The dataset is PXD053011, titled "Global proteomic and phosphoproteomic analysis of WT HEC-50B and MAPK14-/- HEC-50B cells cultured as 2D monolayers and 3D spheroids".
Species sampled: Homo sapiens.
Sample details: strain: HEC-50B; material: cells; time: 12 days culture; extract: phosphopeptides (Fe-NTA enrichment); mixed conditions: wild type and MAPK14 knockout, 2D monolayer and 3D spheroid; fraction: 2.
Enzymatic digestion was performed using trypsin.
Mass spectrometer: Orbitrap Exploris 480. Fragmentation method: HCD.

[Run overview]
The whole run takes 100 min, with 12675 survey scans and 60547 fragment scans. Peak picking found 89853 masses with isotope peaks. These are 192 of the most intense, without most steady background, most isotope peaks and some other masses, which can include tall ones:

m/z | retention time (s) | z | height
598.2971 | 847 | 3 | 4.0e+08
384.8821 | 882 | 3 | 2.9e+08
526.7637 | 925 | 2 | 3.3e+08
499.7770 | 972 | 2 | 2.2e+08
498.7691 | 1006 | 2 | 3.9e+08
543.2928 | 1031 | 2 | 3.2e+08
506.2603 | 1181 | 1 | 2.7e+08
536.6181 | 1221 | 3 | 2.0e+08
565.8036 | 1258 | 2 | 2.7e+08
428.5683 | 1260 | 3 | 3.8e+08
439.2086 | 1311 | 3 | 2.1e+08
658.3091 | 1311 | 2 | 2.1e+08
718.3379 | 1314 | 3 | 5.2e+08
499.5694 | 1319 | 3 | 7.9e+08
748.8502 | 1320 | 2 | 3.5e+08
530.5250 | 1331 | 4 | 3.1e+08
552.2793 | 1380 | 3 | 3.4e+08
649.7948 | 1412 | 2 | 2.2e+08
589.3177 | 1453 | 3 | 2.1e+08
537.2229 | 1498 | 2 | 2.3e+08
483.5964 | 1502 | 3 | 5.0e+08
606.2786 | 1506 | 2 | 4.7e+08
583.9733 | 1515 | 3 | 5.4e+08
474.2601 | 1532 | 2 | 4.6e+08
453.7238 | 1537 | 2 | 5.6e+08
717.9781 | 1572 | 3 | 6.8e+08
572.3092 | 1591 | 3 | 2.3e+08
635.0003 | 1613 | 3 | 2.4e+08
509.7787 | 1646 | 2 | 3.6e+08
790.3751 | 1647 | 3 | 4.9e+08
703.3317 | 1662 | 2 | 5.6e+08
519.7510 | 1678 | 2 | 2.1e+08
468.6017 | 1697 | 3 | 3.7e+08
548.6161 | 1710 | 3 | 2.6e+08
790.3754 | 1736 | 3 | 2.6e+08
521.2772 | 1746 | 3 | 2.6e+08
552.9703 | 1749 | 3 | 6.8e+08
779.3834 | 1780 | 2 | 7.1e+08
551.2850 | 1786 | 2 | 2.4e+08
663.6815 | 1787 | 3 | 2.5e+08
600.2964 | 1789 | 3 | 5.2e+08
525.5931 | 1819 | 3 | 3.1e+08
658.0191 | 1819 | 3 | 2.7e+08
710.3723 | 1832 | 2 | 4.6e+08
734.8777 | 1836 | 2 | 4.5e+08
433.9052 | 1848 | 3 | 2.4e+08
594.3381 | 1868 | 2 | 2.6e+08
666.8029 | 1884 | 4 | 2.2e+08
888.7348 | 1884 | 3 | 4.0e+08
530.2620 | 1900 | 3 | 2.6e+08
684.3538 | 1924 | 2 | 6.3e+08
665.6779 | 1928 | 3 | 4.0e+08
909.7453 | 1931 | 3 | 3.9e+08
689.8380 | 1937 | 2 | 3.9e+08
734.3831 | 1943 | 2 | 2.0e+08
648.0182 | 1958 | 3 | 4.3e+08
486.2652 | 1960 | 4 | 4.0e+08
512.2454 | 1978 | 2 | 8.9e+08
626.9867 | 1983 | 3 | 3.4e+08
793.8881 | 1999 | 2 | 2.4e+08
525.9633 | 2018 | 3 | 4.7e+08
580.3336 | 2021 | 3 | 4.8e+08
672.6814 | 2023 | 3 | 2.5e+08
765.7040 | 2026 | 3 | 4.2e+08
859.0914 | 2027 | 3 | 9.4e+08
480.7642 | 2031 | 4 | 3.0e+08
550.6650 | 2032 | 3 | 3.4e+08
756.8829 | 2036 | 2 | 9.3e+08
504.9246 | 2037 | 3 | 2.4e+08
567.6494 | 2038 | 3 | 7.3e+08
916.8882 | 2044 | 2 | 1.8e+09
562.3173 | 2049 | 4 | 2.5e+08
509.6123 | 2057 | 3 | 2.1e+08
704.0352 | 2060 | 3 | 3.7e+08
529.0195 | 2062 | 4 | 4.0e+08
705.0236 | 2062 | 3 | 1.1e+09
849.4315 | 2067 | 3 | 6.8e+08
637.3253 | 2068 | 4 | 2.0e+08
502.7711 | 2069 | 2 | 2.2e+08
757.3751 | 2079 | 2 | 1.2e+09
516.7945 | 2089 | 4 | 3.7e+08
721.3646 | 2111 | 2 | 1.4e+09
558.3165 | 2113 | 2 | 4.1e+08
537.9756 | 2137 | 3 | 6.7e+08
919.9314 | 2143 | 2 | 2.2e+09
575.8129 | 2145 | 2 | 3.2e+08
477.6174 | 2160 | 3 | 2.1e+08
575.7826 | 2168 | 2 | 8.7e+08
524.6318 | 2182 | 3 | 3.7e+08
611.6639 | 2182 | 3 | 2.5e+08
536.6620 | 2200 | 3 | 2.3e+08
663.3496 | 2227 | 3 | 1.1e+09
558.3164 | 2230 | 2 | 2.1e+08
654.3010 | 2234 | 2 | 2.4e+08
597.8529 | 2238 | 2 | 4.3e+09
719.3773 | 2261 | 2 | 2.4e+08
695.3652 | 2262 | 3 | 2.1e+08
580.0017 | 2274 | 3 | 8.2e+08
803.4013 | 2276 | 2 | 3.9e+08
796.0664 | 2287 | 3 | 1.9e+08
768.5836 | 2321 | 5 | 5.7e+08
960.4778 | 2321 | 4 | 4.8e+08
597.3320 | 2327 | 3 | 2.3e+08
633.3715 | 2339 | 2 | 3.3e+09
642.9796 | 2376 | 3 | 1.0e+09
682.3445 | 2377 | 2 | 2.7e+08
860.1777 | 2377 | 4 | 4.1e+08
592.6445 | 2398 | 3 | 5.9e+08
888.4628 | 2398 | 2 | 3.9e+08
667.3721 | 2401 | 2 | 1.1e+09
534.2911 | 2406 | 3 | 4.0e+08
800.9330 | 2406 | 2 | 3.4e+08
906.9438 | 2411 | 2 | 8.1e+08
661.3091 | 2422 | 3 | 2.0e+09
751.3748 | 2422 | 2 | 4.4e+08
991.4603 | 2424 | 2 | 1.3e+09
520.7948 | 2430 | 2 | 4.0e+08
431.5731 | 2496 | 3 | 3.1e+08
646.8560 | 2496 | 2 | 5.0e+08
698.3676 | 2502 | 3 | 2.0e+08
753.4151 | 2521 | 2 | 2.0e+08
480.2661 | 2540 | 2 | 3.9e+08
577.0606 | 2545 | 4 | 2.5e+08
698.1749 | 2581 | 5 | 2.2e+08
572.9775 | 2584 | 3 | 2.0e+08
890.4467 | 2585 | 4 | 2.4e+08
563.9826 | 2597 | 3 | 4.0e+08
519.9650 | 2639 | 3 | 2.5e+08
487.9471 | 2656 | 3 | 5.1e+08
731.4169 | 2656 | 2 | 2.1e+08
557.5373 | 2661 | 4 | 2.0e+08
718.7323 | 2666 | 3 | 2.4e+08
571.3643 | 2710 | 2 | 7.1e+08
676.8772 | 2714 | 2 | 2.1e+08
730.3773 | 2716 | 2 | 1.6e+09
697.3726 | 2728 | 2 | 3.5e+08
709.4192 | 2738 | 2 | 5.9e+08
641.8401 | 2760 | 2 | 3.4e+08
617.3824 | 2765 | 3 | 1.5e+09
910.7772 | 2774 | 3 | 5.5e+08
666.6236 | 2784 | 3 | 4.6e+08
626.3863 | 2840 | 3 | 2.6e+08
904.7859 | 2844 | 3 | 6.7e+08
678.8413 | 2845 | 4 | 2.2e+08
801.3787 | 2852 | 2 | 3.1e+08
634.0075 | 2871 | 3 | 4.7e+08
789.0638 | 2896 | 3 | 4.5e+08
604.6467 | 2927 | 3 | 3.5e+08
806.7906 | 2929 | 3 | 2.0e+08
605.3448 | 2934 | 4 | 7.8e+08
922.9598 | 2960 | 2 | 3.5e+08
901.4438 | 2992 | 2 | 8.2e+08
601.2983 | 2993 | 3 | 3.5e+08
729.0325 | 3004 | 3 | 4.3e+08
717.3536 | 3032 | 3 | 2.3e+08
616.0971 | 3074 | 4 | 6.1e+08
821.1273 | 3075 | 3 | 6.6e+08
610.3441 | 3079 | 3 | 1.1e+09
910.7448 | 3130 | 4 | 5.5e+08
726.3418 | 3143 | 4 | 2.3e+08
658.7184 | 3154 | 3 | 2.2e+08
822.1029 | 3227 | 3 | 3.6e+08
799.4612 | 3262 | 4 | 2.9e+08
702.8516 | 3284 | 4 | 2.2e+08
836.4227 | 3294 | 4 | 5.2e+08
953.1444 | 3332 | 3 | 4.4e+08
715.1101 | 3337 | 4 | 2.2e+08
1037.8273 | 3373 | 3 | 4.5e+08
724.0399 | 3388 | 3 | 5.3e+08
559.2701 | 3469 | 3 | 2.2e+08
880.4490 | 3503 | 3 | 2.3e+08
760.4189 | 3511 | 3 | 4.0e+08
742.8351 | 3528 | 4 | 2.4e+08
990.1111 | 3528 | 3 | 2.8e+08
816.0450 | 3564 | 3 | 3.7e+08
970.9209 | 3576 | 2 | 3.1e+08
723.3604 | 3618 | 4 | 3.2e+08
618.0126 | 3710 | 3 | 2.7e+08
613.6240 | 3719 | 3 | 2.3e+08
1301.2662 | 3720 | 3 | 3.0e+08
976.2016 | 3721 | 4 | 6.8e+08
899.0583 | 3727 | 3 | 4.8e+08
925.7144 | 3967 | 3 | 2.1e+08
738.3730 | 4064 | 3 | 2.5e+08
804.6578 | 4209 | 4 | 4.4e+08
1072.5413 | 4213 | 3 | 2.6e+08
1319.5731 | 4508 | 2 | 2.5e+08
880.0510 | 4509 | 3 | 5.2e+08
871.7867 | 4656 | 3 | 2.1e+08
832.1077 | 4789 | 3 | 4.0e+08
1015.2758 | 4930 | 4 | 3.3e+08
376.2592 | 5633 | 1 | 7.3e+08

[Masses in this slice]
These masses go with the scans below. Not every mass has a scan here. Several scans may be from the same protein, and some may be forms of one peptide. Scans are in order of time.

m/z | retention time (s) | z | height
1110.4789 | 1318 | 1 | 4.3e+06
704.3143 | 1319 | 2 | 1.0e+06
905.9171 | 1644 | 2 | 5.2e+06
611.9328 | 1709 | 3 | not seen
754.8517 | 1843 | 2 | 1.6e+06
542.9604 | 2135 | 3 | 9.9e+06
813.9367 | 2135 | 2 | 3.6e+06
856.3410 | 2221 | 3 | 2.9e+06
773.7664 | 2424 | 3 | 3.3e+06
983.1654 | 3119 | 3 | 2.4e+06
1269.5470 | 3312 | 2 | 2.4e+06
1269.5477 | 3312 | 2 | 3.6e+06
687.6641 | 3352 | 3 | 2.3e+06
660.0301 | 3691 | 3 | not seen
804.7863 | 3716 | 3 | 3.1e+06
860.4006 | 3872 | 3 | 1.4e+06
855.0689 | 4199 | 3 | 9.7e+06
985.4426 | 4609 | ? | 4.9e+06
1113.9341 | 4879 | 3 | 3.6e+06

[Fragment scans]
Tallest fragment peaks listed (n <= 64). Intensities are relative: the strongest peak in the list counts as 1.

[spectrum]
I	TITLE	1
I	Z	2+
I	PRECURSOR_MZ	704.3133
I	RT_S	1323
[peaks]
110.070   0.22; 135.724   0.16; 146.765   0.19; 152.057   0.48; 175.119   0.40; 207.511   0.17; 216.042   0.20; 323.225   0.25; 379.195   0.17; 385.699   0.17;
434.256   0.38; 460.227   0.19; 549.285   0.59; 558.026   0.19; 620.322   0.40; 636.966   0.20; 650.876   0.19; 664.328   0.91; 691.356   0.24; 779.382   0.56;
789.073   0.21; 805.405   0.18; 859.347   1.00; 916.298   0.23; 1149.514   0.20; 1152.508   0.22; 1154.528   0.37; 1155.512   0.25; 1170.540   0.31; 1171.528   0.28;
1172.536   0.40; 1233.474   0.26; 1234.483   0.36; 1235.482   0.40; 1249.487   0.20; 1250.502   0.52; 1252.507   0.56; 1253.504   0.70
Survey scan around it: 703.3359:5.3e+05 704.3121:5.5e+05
Peptide call: (+304.21)-EDAANNY(+79.97)AR
Chance of being right: 0.99
From: Tubulin alpha-1B chain (TUBA1B, P68363) (or a close relative)
Matched peaks:
y7	859.347
b2	549.285
b3	620.322
y1	175.119
b1	434.256
b4	691.356
Imm-Y(ph)	216.042
b5	805.405

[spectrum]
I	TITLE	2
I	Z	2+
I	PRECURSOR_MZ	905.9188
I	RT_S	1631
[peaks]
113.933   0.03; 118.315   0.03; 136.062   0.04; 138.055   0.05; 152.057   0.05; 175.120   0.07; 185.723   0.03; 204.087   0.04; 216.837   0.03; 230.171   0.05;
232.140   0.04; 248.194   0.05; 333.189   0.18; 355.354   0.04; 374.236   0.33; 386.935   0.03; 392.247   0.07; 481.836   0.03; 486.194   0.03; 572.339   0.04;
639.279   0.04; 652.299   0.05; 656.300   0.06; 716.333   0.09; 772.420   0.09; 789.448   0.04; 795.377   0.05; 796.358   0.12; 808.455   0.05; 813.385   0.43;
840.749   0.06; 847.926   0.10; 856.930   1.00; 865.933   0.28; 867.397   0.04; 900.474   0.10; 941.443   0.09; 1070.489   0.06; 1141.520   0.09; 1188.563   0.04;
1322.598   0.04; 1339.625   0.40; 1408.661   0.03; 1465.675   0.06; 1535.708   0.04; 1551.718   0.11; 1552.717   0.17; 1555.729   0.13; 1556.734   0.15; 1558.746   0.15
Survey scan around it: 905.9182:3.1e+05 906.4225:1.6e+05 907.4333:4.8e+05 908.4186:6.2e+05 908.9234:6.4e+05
Peptide call: (+304.21)-S(+79.97)PTAEQPPGGGDSAR
Chance of being right: 0.99
From: NGFI-A-binding protein 2 (NAB2, Q15742)
Matched peaks:
precursor-H3PO4++	856.930
y9	813.385
y14	1339.625
y3	333.189
y9-NH3	796.358
b6-H3PO4	900.474
y10	941.443
y12	1141.520
b5-H3PO4	772.420
y8	716.333
y1	175.120
y11	1070.489
y9-H2O	795.377
b3-H2O	652.299
y14-NH3	1322.598
b3-H3PO4	572.339

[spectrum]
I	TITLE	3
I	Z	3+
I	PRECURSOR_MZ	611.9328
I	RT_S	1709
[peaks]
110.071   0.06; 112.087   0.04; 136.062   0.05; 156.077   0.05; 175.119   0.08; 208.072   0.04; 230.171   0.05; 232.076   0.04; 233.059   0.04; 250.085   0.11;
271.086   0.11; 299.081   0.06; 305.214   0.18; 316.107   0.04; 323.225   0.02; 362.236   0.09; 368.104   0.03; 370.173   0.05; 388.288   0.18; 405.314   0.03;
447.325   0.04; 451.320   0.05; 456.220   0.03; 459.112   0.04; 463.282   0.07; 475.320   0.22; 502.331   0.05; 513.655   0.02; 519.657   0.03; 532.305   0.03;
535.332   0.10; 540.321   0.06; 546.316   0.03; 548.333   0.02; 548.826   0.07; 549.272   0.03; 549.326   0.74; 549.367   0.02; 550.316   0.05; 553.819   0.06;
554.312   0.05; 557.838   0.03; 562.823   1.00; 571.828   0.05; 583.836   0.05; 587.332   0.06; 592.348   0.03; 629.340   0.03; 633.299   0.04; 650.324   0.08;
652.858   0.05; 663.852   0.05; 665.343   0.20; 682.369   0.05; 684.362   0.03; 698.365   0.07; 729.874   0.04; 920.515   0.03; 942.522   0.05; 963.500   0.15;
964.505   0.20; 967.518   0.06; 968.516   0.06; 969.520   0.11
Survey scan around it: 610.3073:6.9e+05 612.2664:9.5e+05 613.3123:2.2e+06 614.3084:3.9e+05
Peptide call: (+304.21)-GTSDK(+304.21)C(+57.02)S(+79.97)C(+57.02)C(+57.02)A
Chance of being right: 0.99
From: Metallothionein-1X (MT1X, P80297)
Matched peaks:
b5++	549.326
b4	665.343
whole tag	305.214
y2	250.085
b1	362.236
b2	463.282
b5-H2O++	540.321
b3	550.316
b7-H3PO4++	663.852
y2-H2O	232.076
b6++	629.340
b3-H2O	532.305

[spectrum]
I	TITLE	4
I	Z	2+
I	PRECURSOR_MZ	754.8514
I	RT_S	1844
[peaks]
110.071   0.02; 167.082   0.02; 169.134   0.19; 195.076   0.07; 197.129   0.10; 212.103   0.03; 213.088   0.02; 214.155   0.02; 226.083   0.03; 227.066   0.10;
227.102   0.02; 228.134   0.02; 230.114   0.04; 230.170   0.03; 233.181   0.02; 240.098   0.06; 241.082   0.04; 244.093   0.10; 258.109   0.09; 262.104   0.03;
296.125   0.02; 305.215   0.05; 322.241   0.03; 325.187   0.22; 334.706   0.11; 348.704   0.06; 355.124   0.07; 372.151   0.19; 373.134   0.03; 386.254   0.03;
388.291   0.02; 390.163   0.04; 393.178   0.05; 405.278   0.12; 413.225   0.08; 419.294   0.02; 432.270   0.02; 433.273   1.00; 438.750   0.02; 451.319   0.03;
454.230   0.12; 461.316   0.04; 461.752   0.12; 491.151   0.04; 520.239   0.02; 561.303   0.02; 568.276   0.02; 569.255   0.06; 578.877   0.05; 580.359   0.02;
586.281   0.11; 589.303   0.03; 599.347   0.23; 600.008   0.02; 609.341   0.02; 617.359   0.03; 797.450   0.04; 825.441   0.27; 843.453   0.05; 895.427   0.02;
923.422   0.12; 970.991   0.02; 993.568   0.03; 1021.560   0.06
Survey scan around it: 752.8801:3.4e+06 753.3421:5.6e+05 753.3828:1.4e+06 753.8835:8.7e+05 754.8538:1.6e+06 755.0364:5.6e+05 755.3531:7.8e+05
Peptide call: unknown

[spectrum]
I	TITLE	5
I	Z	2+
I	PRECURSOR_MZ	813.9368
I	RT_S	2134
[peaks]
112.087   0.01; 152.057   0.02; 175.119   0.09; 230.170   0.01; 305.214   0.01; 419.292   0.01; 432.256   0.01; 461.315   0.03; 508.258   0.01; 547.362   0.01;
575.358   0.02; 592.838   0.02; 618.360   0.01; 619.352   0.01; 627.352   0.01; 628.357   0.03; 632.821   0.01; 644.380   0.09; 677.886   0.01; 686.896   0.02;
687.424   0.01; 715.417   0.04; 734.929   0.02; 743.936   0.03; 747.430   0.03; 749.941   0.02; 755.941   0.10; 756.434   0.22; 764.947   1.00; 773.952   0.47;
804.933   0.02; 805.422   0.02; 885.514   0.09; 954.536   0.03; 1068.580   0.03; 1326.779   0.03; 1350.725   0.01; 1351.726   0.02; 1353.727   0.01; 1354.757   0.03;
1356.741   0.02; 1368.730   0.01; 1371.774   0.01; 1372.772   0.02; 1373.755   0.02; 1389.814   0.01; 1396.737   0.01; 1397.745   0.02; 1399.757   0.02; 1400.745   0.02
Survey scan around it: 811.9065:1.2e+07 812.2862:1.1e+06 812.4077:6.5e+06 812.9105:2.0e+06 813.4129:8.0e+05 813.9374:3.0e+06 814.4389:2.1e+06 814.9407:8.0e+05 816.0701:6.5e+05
Peptide call: (+304.21)-RNS(+79.97)APVSVSAVR
Chance of being right: 0.99
From: Rho GTPase-activating protein 31 (ARHGAP31, Q2M1Z3)
Matched peaks:
precursor-H3PO4++	764.947
b3-H3PO4	644.380
y9	885.514
y1	175.119
b4-H3PO4	715.417
y11-H3PO4	1068.580
b1	461.315
y10-H3PO4	954.536
b10-H3PO4++	628.357
precursor-NH3++	805.422
b2	575.358
b9-H3PO4++	592.838
precursor-H2O++	804.933
y6	618.360
Imm-R-NH3	112.087
whole tag	305.214
y4	432.256
b9-H2O++	632.821
a2	547.362
b11-H3PO4++	677.886

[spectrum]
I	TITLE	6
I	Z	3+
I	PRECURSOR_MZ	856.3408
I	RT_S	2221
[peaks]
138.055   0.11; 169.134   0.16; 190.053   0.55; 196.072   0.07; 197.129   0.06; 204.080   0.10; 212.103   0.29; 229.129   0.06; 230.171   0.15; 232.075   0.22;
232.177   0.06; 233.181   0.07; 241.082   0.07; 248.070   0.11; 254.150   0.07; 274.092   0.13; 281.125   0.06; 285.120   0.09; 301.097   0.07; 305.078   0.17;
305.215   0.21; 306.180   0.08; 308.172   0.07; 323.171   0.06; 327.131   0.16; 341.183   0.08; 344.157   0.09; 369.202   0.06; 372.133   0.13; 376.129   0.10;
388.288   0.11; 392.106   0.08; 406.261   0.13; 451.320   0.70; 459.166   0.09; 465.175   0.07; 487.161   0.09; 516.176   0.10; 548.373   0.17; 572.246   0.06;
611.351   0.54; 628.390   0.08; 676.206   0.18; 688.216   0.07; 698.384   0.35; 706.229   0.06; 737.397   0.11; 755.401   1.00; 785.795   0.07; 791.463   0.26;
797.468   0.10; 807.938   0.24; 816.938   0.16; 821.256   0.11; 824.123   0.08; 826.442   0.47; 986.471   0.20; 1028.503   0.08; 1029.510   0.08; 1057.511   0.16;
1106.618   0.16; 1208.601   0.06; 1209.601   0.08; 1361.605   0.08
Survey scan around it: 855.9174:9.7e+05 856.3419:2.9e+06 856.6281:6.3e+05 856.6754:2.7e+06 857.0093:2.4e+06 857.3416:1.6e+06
Peptide call: (+42.01)-M(+15.99)DPNC(+57.02)SC(+57.02)SPVGSC(+57.02)AC(+57.02)AGSC(+57.02)K(+304.21)
Chance of being right: 0.99
From: Metallothionein-1X (MT1X, P80297)
Matched peaks:
y4	755.401
y1	451.320
b1	190.053
y2	611.351
y5	826.442
y3	698.384
internal PN	212.103
internal C(+57.02)A	232.075
whole tag	305.215
y6	986.471
b5	676.206
b2	305.078
y7	1057.511
internal DPN	327.131
internal PV-CO	169.134
internal PNC(+57.02)	372.133
internal C(+57.02)S	248.070
y4-H2O	737.397
internal GSC(+57.02)A	376.129
b4	516.176
internal C(+57.02)A-CO	204.080
internal PNC(+57.02)S	459.166
internal DPNC(+57.02)	487.161
y10	1361.605
internal C(+57.02)AC(+57.02)	392.106
y2++	306.180
y3-NH3++	341.183
b2-CH4SO	241.082
internal PVG	254.150
internal PNC(+57.02)SC(+57.02)S	706.229
y4-H2O++	369.202
internal PVGSC(+57.02)A	572.246
internal PV	197.129

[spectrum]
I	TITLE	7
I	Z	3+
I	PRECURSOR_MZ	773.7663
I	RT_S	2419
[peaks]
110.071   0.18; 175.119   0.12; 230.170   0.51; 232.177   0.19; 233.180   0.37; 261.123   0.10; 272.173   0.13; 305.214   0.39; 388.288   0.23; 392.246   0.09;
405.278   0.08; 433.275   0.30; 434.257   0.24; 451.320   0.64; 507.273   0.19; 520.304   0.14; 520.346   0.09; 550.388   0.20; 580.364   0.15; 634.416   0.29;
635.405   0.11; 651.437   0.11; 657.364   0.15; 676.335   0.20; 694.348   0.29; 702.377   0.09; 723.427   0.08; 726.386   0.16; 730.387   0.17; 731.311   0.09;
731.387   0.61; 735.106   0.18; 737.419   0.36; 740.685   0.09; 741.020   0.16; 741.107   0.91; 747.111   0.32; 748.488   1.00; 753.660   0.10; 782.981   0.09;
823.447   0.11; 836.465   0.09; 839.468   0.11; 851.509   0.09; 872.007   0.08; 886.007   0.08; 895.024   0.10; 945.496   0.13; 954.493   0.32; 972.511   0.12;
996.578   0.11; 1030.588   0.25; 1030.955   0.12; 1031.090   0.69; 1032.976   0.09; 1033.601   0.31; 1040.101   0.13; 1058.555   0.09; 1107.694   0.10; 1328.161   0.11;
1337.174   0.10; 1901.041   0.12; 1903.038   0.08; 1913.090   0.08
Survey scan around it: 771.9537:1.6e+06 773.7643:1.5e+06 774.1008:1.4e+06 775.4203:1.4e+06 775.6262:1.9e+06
Peptide call: (+304.21)-QSHS(+79.97)LDSK(+304.21)PTVK(+304.21)
Chance of being right: 0.98
From: Rho GTPase-activating protein 31 (ARHGAP31, Q2M1Z3)
Matched peaks:
y4	748.488
precursor-H3PO4+++	741.107
y1	451.320
whole tag	305.214
b8-H3PO4++	737.419
b6-H3PO4	954.493
b1	433.275
y6++	634.416
y2	550.388
Imm-H	110.071
b4-H3PO4	726.386
b3	657.364
b2	520.304
b5-H3PO4	839.468
y3	651.437
y11-H3PO4++	895.024
y10-H3PO4++	851.509
b10-H3PO4++	836.465
y9-H3PO4++	782.981
b11-H3PO4++	886.007
a1	405.278

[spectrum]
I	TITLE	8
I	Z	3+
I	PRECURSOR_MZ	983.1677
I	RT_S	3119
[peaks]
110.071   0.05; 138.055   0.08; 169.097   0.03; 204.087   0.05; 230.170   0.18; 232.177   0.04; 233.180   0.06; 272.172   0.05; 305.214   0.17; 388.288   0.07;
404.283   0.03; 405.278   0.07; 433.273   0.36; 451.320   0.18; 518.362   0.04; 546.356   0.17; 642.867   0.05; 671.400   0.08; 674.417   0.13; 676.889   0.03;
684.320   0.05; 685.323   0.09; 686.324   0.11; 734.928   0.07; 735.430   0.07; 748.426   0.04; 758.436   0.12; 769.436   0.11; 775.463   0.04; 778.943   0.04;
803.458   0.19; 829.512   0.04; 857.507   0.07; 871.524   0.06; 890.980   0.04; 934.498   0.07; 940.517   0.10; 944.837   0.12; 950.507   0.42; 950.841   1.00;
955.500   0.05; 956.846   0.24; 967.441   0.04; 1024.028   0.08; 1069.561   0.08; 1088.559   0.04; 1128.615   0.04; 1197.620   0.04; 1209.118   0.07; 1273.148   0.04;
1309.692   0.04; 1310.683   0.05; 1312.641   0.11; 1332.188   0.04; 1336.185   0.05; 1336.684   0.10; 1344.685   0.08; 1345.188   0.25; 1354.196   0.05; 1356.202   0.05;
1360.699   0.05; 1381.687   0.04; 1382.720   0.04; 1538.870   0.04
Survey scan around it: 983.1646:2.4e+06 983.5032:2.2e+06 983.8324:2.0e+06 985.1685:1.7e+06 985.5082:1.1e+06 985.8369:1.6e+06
Peptide call: (+304.21)-QIQEHEQDS(+79.97)ALREQLSGYK(+304.21)
Chance of being right: 0.99
From: Isoform 2 of Serine/threonine-protein kinase TAO2 (TAOK2, Q9UL54-2) (or a close relative)
Matched peaks:
precursor-H3PO4+++ 13C	950.841
precursor-H3PO4+++	950.507
b1	433.273
b4	803.458
y1	451.320
b2	546.356
whole tag	305.214
b3	674.417
y4	758.436
y11-H3PO4++	769.436
b8	1312.641
b5	940.517
y3	671.400
b6	1069.561
y15-H3PO4++	1024.028
y10++ 13C	735.430
a1	405.278
y10++	734.928
y18-H3PO4++	1209.118
y5	871.524
y8++	642.867
Imm-H	110.071
y14-H3PO4++	955.500
b7	1197.620
y13-H3PO4++	890.980
y7	1128.615
a2	518.362
a4	775.463
y16-H3PO4++	1088.559

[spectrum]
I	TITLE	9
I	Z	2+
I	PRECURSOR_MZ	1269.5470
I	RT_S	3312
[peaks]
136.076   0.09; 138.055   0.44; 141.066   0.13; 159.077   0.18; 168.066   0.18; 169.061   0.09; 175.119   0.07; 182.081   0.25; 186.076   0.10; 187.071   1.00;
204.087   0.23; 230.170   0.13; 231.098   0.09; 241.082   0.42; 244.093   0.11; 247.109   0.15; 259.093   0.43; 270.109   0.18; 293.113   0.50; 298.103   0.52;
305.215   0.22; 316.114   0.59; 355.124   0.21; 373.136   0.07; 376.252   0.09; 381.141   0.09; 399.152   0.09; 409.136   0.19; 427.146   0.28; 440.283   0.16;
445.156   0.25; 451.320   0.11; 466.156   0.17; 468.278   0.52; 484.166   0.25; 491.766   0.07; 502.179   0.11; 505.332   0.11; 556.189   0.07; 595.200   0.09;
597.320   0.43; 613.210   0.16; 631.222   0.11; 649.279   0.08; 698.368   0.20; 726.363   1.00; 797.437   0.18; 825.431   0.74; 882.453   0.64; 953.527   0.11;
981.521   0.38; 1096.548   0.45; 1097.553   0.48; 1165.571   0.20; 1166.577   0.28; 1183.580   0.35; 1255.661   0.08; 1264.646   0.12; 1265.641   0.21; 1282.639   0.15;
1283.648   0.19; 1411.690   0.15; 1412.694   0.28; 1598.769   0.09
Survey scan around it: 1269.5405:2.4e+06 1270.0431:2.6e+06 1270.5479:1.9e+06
Peptide call: (+304.21)-YEEVGVDSVEGEGEEEGEEY
Chance of being right: 0.99
From: Tubulin alpha-1B chain (TUBA1B, P68363) (or a close relative)
Matched peaks:
b3	726.363
b4	825.431
b5	882.453
internal EGE	316.114
internal EGE-H2O	298.103
b1	468.278
y2-H2O	293.113
b7 13C	1097.553
b7	1096.548
b2	597.320
b6	981.521
b8	1183.580
b8-H2O 13C	1166.577
y1	182.081
internal EGEE	445.156
whole tag	305.215
b8-H2O	1165.571
a3	698.368
b9 13C	1283.648
a4	797.437
a1	440.283
b9	1282.639
b10	1411.690
b9-H2O	1264.646
internal GEG	244.093
a6	953.527
Imm-Y	136.076
internal EGEG	373.136

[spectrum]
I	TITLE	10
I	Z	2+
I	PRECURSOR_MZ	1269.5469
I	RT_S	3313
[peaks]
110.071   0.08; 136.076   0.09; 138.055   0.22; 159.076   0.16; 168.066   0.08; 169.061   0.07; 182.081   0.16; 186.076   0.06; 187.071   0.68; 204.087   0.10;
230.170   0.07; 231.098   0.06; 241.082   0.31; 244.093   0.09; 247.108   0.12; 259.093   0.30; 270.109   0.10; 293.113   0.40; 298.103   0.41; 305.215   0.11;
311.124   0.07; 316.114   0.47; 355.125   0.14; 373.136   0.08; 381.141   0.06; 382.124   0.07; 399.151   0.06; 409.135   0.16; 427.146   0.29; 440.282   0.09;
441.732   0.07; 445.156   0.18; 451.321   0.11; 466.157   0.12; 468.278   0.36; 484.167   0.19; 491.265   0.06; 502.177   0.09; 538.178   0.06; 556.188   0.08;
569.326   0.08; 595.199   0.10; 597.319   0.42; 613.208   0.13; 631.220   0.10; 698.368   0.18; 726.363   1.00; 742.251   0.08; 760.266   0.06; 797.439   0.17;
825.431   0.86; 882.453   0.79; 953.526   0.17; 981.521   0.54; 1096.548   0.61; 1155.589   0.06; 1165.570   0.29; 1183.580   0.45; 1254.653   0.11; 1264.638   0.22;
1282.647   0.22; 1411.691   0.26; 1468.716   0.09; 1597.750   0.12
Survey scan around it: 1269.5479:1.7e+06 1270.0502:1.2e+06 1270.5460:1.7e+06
Same precursor as scan 9 and at about the same time. The peaks in common include that scan's b4, b5, b6, b7, b8, b9, b10 and y1.
Peptide call: (+304.21)-YEEVGVDSVEGEGEEEGEEY
Chance of being right: 0.99
From: Tubulin alpha-1B chain (TUBA1B, P68363) (or a close relative)
Matched peaks:
b3	726.363
b4	825.431
b5	882.453
internal EG	187.071
b7	1096.548
b6	981.521
internal EGE	316.114
b8	1183.580
b2	597.319
internal EGE-H2O	298.103
y2-H2O	293.113
b1	468.278
internal EE-H2O	241.082
internal EE	259.093
b8-H2O	1165.570
b10	1411.691
b9-H2O	1264.638
b9	1282.647
a3	698.368
internal EGEE	445.156
a6	953.526
a4	797.439
internal EG-CO	159.076
y1	182.081
b12	1597.750
a9	1254.653
whole tag	305.215
b11	1468.716
a1	440.282
internal GEG	244.093
Imm-Y	136.076
a2	569.326
internal EGEG	373.136
y2	311.124
internal EG-H2O	169.061
internal EE-CO	231.098
a8	1155.589

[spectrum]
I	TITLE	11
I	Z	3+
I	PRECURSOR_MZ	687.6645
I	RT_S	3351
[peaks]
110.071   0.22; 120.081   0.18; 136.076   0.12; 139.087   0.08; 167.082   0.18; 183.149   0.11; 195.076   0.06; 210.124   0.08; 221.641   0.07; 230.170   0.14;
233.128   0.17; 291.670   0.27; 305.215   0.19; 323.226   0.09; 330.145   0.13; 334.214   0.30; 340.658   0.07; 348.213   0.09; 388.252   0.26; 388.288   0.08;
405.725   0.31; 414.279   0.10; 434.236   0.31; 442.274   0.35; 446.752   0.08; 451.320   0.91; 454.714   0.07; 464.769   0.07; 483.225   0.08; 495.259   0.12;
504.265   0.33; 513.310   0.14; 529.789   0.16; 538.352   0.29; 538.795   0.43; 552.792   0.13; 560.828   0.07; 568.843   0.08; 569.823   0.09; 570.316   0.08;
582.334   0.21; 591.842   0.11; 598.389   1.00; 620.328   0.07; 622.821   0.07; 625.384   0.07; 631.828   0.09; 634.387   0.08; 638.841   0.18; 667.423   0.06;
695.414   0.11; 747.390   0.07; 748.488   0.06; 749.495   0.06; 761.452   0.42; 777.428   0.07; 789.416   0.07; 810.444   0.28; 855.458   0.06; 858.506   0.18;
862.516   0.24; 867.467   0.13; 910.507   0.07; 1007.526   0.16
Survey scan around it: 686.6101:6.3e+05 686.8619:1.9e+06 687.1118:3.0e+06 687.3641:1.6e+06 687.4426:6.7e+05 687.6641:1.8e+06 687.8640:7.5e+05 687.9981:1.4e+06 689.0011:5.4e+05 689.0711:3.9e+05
Peptide call: (+304.21)-HAS(+79.97)LDGAS(+79.97)PYFK(+304.21)
Chance of being right: 0.99
From: Voltage-dependent calcium channel beta subunit-associated regulatory protein (CBARP, Q8N350)
Matched peaks:
y2	598.389
y1	451.320
y3	761.452
b1	442.274
b6-H3PO4++	434.236
b5-H3PO4++	405.725
b5-H3PO4	810.444
b3-H3PO4++	291.670
Imm-H	110.071
b3-H3PO4	582.334
whole tag	305.215
Imm-F	120.081
y4	858.506
b2	513.310
b6-H3PO4	867.467
Imm-Y	136.076
b4-H3PO4	695.414
a1	414.279
b4-H3PO4++	348.213
b6++	483.225
b3++	340.658
b5++	454.714
b1++	221.641

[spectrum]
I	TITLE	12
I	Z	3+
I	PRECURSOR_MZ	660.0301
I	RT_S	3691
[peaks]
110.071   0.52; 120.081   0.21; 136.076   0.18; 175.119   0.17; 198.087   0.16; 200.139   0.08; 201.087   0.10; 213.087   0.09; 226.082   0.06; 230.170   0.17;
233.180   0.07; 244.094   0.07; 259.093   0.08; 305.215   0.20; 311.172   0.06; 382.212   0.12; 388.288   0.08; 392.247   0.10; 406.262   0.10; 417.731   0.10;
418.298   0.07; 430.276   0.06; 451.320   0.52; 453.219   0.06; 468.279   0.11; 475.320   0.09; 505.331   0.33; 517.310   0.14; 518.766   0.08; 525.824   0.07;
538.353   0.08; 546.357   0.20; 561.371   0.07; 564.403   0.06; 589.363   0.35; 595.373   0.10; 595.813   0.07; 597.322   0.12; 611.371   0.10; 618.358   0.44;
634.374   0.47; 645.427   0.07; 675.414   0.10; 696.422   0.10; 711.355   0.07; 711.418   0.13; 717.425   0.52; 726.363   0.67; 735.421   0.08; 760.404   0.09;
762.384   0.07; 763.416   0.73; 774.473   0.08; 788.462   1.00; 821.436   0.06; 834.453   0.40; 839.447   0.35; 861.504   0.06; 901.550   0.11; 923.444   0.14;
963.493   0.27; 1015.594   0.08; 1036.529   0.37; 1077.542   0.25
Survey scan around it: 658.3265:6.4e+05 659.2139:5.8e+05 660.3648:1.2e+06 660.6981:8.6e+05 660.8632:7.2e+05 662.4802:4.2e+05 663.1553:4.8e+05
Peptide call: (+304.21)-TVEEAENIAVTSGVVR
Chance of being right: 0.99
From: Gamma-synuclein (SNCG, O76070)
Matched peaks:
y8	788.462
b4	763.416
y7	717.425
b3	634.374
y6	618.358
b5	834.453
b2	505.331
b6	963.493
b7	1077.542
whole tag	305.215
y1	175.119
y5	517.310
y9	901.550
internal EA	201.087
b1	406.262
internal EE	259.093
a4	735.421
y10	1015.594
internal EN	244.094
y4	430.276
internal EN-H2O	226.082

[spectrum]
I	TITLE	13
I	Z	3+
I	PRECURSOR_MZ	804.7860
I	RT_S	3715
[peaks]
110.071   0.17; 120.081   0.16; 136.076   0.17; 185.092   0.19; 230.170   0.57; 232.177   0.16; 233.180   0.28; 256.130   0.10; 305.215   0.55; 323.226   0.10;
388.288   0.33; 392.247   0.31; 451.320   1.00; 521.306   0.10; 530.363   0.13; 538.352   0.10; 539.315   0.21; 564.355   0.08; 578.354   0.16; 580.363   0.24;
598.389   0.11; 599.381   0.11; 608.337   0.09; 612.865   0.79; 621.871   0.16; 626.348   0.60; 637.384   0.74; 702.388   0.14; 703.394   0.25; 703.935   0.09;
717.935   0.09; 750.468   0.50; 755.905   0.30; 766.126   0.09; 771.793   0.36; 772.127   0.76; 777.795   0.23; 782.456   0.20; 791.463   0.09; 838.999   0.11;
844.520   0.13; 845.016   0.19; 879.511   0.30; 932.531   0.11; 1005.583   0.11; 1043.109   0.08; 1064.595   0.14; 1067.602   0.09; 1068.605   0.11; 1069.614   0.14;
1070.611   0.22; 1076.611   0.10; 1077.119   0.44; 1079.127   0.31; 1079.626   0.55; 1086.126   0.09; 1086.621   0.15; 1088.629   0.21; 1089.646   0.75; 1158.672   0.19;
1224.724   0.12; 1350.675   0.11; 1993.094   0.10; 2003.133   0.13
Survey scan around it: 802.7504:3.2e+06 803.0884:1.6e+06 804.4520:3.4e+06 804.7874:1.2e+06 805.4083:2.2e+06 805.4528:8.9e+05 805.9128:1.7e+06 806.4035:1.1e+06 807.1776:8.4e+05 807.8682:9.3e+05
Peptide call: (+304.21)-SFSPK(+304.21)S(+79.97)PLELGEK(+304.21) via the M+1 peak
Chance of being right: 0.99
From: NGFI-A-binding protein 2 (NAB2, Q15742)
Matched peaks:
y1	451.320
b6-H3PO4++	612.865
precursor-H3PO4+++ 13C	772.127
y7	1089.646
y3	637.384
b3	626.348
whole tag	305.215
y4	750.468
precursor-H3PO4+++	771.793
b1	392.247
y5	879.511
y2	580.363
b2	539.315
b9-H3PO4++	782.456
y10-H3PO4++ 13C	845.016
y8-H3PO4	1158.672
internal SP	185.092
Imm-F	120.081
b5++	578.354
internal PK(+304.21)	530.363
y10-H3PO4++	844.520
b6-H3PO4	1224.724
b10-H3PO4++	838.999
b2-H2O	521.306
b3-H2O	608.337
b8-H3PO4++	717.935

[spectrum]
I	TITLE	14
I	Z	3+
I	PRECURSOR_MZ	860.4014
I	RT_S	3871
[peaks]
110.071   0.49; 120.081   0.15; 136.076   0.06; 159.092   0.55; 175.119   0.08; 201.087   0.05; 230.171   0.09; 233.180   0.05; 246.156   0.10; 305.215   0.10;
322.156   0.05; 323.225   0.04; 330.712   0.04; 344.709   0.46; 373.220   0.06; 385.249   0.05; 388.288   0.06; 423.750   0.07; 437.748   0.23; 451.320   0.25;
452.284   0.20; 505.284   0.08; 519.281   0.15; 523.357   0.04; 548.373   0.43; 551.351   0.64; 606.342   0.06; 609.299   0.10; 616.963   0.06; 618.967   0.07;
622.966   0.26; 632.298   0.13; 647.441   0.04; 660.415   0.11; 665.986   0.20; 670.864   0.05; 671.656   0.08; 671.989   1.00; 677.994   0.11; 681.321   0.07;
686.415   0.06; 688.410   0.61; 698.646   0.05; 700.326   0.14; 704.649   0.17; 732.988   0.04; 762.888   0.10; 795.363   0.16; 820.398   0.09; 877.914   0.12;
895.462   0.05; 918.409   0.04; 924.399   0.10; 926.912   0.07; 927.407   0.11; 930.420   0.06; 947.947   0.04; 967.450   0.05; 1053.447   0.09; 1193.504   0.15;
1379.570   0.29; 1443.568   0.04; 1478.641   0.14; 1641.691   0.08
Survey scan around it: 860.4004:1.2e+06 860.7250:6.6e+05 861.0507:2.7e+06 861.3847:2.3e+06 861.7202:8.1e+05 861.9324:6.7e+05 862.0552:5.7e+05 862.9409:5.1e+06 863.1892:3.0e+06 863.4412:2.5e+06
Peptide call: (+304.21)-FVHWYVGEGM(+15.99)EEGEFSEAR
Chance of being right: 0.99
From: Tubulin alpha-1B chain (TUBA1B, P68363) (or a close relative)
Matched peaks:
b2	551.351
b3	688.410
Imm-W	159.092
Imm-H	110.071
b3++	344.709
y13-CH4SO	1379.570
b4++	437.748
b1	452.284
y7	795.363
y11-CH4SO	1193.504
Imm-F	120.081
b5++	519.281
y14-CH4SO	1478.641
a3	660.415
y2	246.156
whole tag	305.215
y8	924.399
y5	609.299
y9	1053.447
y1	175.119
Imm-Y	136.076
internal EA	201.087
a2	523.357
y13	1443.568

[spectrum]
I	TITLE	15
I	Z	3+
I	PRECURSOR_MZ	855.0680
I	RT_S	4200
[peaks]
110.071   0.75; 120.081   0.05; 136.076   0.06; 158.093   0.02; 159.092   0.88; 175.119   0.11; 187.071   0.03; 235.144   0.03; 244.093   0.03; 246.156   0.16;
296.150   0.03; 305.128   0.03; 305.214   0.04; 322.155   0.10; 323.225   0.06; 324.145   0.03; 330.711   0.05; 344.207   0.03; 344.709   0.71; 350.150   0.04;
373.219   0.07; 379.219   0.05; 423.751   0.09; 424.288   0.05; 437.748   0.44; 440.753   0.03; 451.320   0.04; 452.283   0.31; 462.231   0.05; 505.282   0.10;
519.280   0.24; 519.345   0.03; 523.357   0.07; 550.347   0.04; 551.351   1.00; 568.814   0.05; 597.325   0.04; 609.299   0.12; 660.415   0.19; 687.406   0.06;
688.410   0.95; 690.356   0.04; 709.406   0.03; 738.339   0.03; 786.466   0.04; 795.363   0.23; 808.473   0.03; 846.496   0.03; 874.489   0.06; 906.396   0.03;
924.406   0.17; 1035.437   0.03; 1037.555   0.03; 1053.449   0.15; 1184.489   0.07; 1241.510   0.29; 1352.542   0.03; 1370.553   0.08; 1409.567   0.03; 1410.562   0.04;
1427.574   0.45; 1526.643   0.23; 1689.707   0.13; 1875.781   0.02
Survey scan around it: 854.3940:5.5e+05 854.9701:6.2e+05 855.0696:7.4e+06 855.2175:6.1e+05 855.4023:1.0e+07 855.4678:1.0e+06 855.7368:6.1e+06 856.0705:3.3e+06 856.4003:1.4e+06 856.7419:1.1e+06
Compared with scan 14, the neutral mass is about 16.00 Da lighter. Recurring here: that scan's b4++, b5++, y1, y2, y5, y7, y8 and y9. Moved by the same mass: scan 14's y13 to 1427.574.
Peptide call: (+304.21)-FVHWYVGEGMEEGEFSEAR
Chance of being right: 0.99
From: Tubulin alpha-1B chain (TUBA1B, P68363) (or a close relative)
Matched peaks:
b2	551.351
b3	688.410
Imm-W	159.092
Imm-H	110.071
b3++	344.709
y13	1427.574
b4++	437.748
b1	452.283
y11	1241.510
b5++	519.280
y14	1526.643
y7	795.363
a3	660.415
y8	924.406
y2	246.156
y9	1053.449
y15	1689.707
y5	609.299
y1	175.119
internal WY-CO	322.155
y12	1370.553
a2	523.357
y10	1184.489
Imm-Y	136.076
b4	874.489
b6++	568.814
a1	424.288
Imm-F	120.081
y4	462.231
internal WY	350.150
b7++	597.325
y13-H2O 13C	1410.562
whole tag	305.214
b9++	690.356
internal HW	324.145
a4	846.496
y9-H2O	1035.437
y13-H2O	1409.567
internal GE	187.071
y12-H2O	1352.542
y8-H2O	906.396
b5	1037.555
internal GEG	244.093
y6	738.339
y5-H2O++	296.150
y16	1875.781
y1-NH3	158.093

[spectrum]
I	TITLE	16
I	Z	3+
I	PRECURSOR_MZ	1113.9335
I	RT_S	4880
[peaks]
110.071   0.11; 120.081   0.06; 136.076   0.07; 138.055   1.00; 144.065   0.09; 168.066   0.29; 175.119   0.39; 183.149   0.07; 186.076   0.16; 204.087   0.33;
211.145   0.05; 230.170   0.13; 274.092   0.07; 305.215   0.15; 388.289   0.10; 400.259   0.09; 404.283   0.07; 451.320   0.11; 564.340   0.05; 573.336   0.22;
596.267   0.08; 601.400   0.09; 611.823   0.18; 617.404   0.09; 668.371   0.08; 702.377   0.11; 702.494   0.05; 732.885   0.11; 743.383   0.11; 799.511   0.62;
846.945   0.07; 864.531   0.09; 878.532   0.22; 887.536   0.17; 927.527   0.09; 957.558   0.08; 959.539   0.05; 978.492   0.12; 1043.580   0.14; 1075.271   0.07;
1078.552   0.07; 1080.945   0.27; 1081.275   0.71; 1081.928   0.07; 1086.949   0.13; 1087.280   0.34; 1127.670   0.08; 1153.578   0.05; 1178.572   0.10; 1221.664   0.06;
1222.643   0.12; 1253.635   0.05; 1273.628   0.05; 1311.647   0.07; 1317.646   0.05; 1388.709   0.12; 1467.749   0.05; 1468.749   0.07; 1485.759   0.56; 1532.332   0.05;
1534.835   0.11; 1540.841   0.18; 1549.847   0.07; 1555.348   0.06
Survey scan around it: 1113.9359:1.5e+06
Peptide call: (+304.21)-VGRLS(+79.97)PC(+57.02)VPAK(+304.21)PPLAEFEEGLLDR via the M+1 peak
Chance of being right: 0.99
From: NGFI-A-binding protein 2 (NAB2, Q15742)
Matched peaks:
precursor-H3PO4+++ 13C	1081.275
b5-H3PO4	799.511
y13	1485.759
y1	175.119
precursor-H3PO4+++	1080.945
b11-H3PO4++	878.532
y5	573.336
whole tag	305.215
y16++	1043.580
y12	1388.709
y8	978.492
y13++	743.383
y6	702.377
y10	1178.572
b5-H3PO4++	400.259
internal PAK(+304.21)	601.400
b11++	927.527
b3	617.404
internal PC(+57.02)VPAK(+304.21)	957.558
y13-H2O 13C	1468.749
b1	404.283
y19++	1221.664
Imm-F	120.081
y13-H2O	1467.749
b8	1253.635
y14++	959.539

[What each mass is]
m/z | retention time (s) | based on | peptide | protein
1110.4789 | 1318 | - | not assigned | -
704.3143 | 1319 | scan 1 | (+304.21)-EDAANNY(+79.97)AR | TUBA1B (or a close relative)
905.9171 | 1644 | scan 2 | (+304.21)-S(+79.97)PTAEQPPGGGDSAR | NAB2
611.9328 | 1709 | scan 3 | (+304.21)-GTSDK(+304.21)C(+57.02)S(+79.97)C(+57.02)C(+57.02)A | MT1X
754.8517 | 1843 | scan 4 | not assigned | -
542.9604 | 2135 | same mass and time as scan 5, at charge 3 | (+304.21)-RNS(+79.97)APVSVSAVR | ARHGAP31
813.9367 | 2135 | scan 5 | (+304.21)-RNS(+79.97)APVSVSAVR | ARHGAP31
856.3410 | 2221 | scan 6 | (+42.01)-M(+15.99)DPNC(+57.02)SC(+57.02)SPVGSC(+57.02)AC(+57.02)AGSC(+57.02)K(+304.21) | MT1X
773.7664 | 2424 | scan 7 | (+304.21)-QSHS(+79.97)LDSK(+304.21)PTVK(+304.21) | ARHGAP31
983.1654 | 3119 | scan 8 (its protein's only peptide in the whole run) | (+304.21)-QIQEHEQDS(+79.97)ALREQLSGYK(+304.21) | TAOK2 (or a close relative) (rests on one peptide)
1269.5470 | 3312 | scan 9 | (+304.21)-YEEVGVDSVEGEGEEEGEEY | TUBA1B (or a close relative)
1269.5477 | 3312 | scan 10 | (+304.21)-YEEVGVDSVEGEGEEEGEEY | TUBA1B (or a close relative)
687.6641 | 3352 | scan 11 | (+304.21)-HAS(+79.97)LDGAS(+79.97)PYFK(+304.21) | CBARP
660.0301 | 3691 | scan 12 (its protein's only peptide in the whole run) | (+304.21)-TVEEAENIAVTSGVVR | SNCG (rests on one peptide)
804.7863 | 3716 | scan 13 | (+304.21)-SFSPK(+304.21)S(+79.97)PLELGEK(+304.21) via the M+1 peak | NAB2
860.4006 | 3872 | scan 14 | (+304.21)-FVHWYVGEGM(+15.99)EEGEFSEAR | TUBA1B (or a close relative)
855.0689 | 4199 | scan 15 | (+304.21)-FVHWYVGEGMEEGEFSEAR | TUBA1B (or a close relative)
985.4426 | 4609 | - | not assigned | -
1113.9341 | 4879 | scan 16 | (+304.21)-VGRLS(+79.97)PC(+57.02)VPAK(+304.21)PPLAEFEEGLLDR via the M+1 peak | NAB2

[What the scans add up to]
- Scans 1, 9, 10, 14 and 15: 3 peptides of Tubulin alpha-1B chain (TUBA1B, P68363). These scans cover residues 97-105, 404-422 and 432-451 of its 451 residues. Each could also come from a close relative.
- Scans 2, 13 and 16: 3 peptides of NGFI-A-binding protein 2 (NAB2, Q15742). These scans cover residues 6-20, 157-169 and 475-498 of its 525 residues.
- Scans 3 and 6: 2 peptides of Metallothionein-1X (MT1X, P80297). These scans cover residues 1-20 and 52-61 of its 61 residues.
- Scans 5 and 7: 2 peptides of Rho GTPase-activating protein 31 (ARHGAP31, Q2M1Z3). These scans cover residues 951-962 and 1176-1187 of its 1444 residues.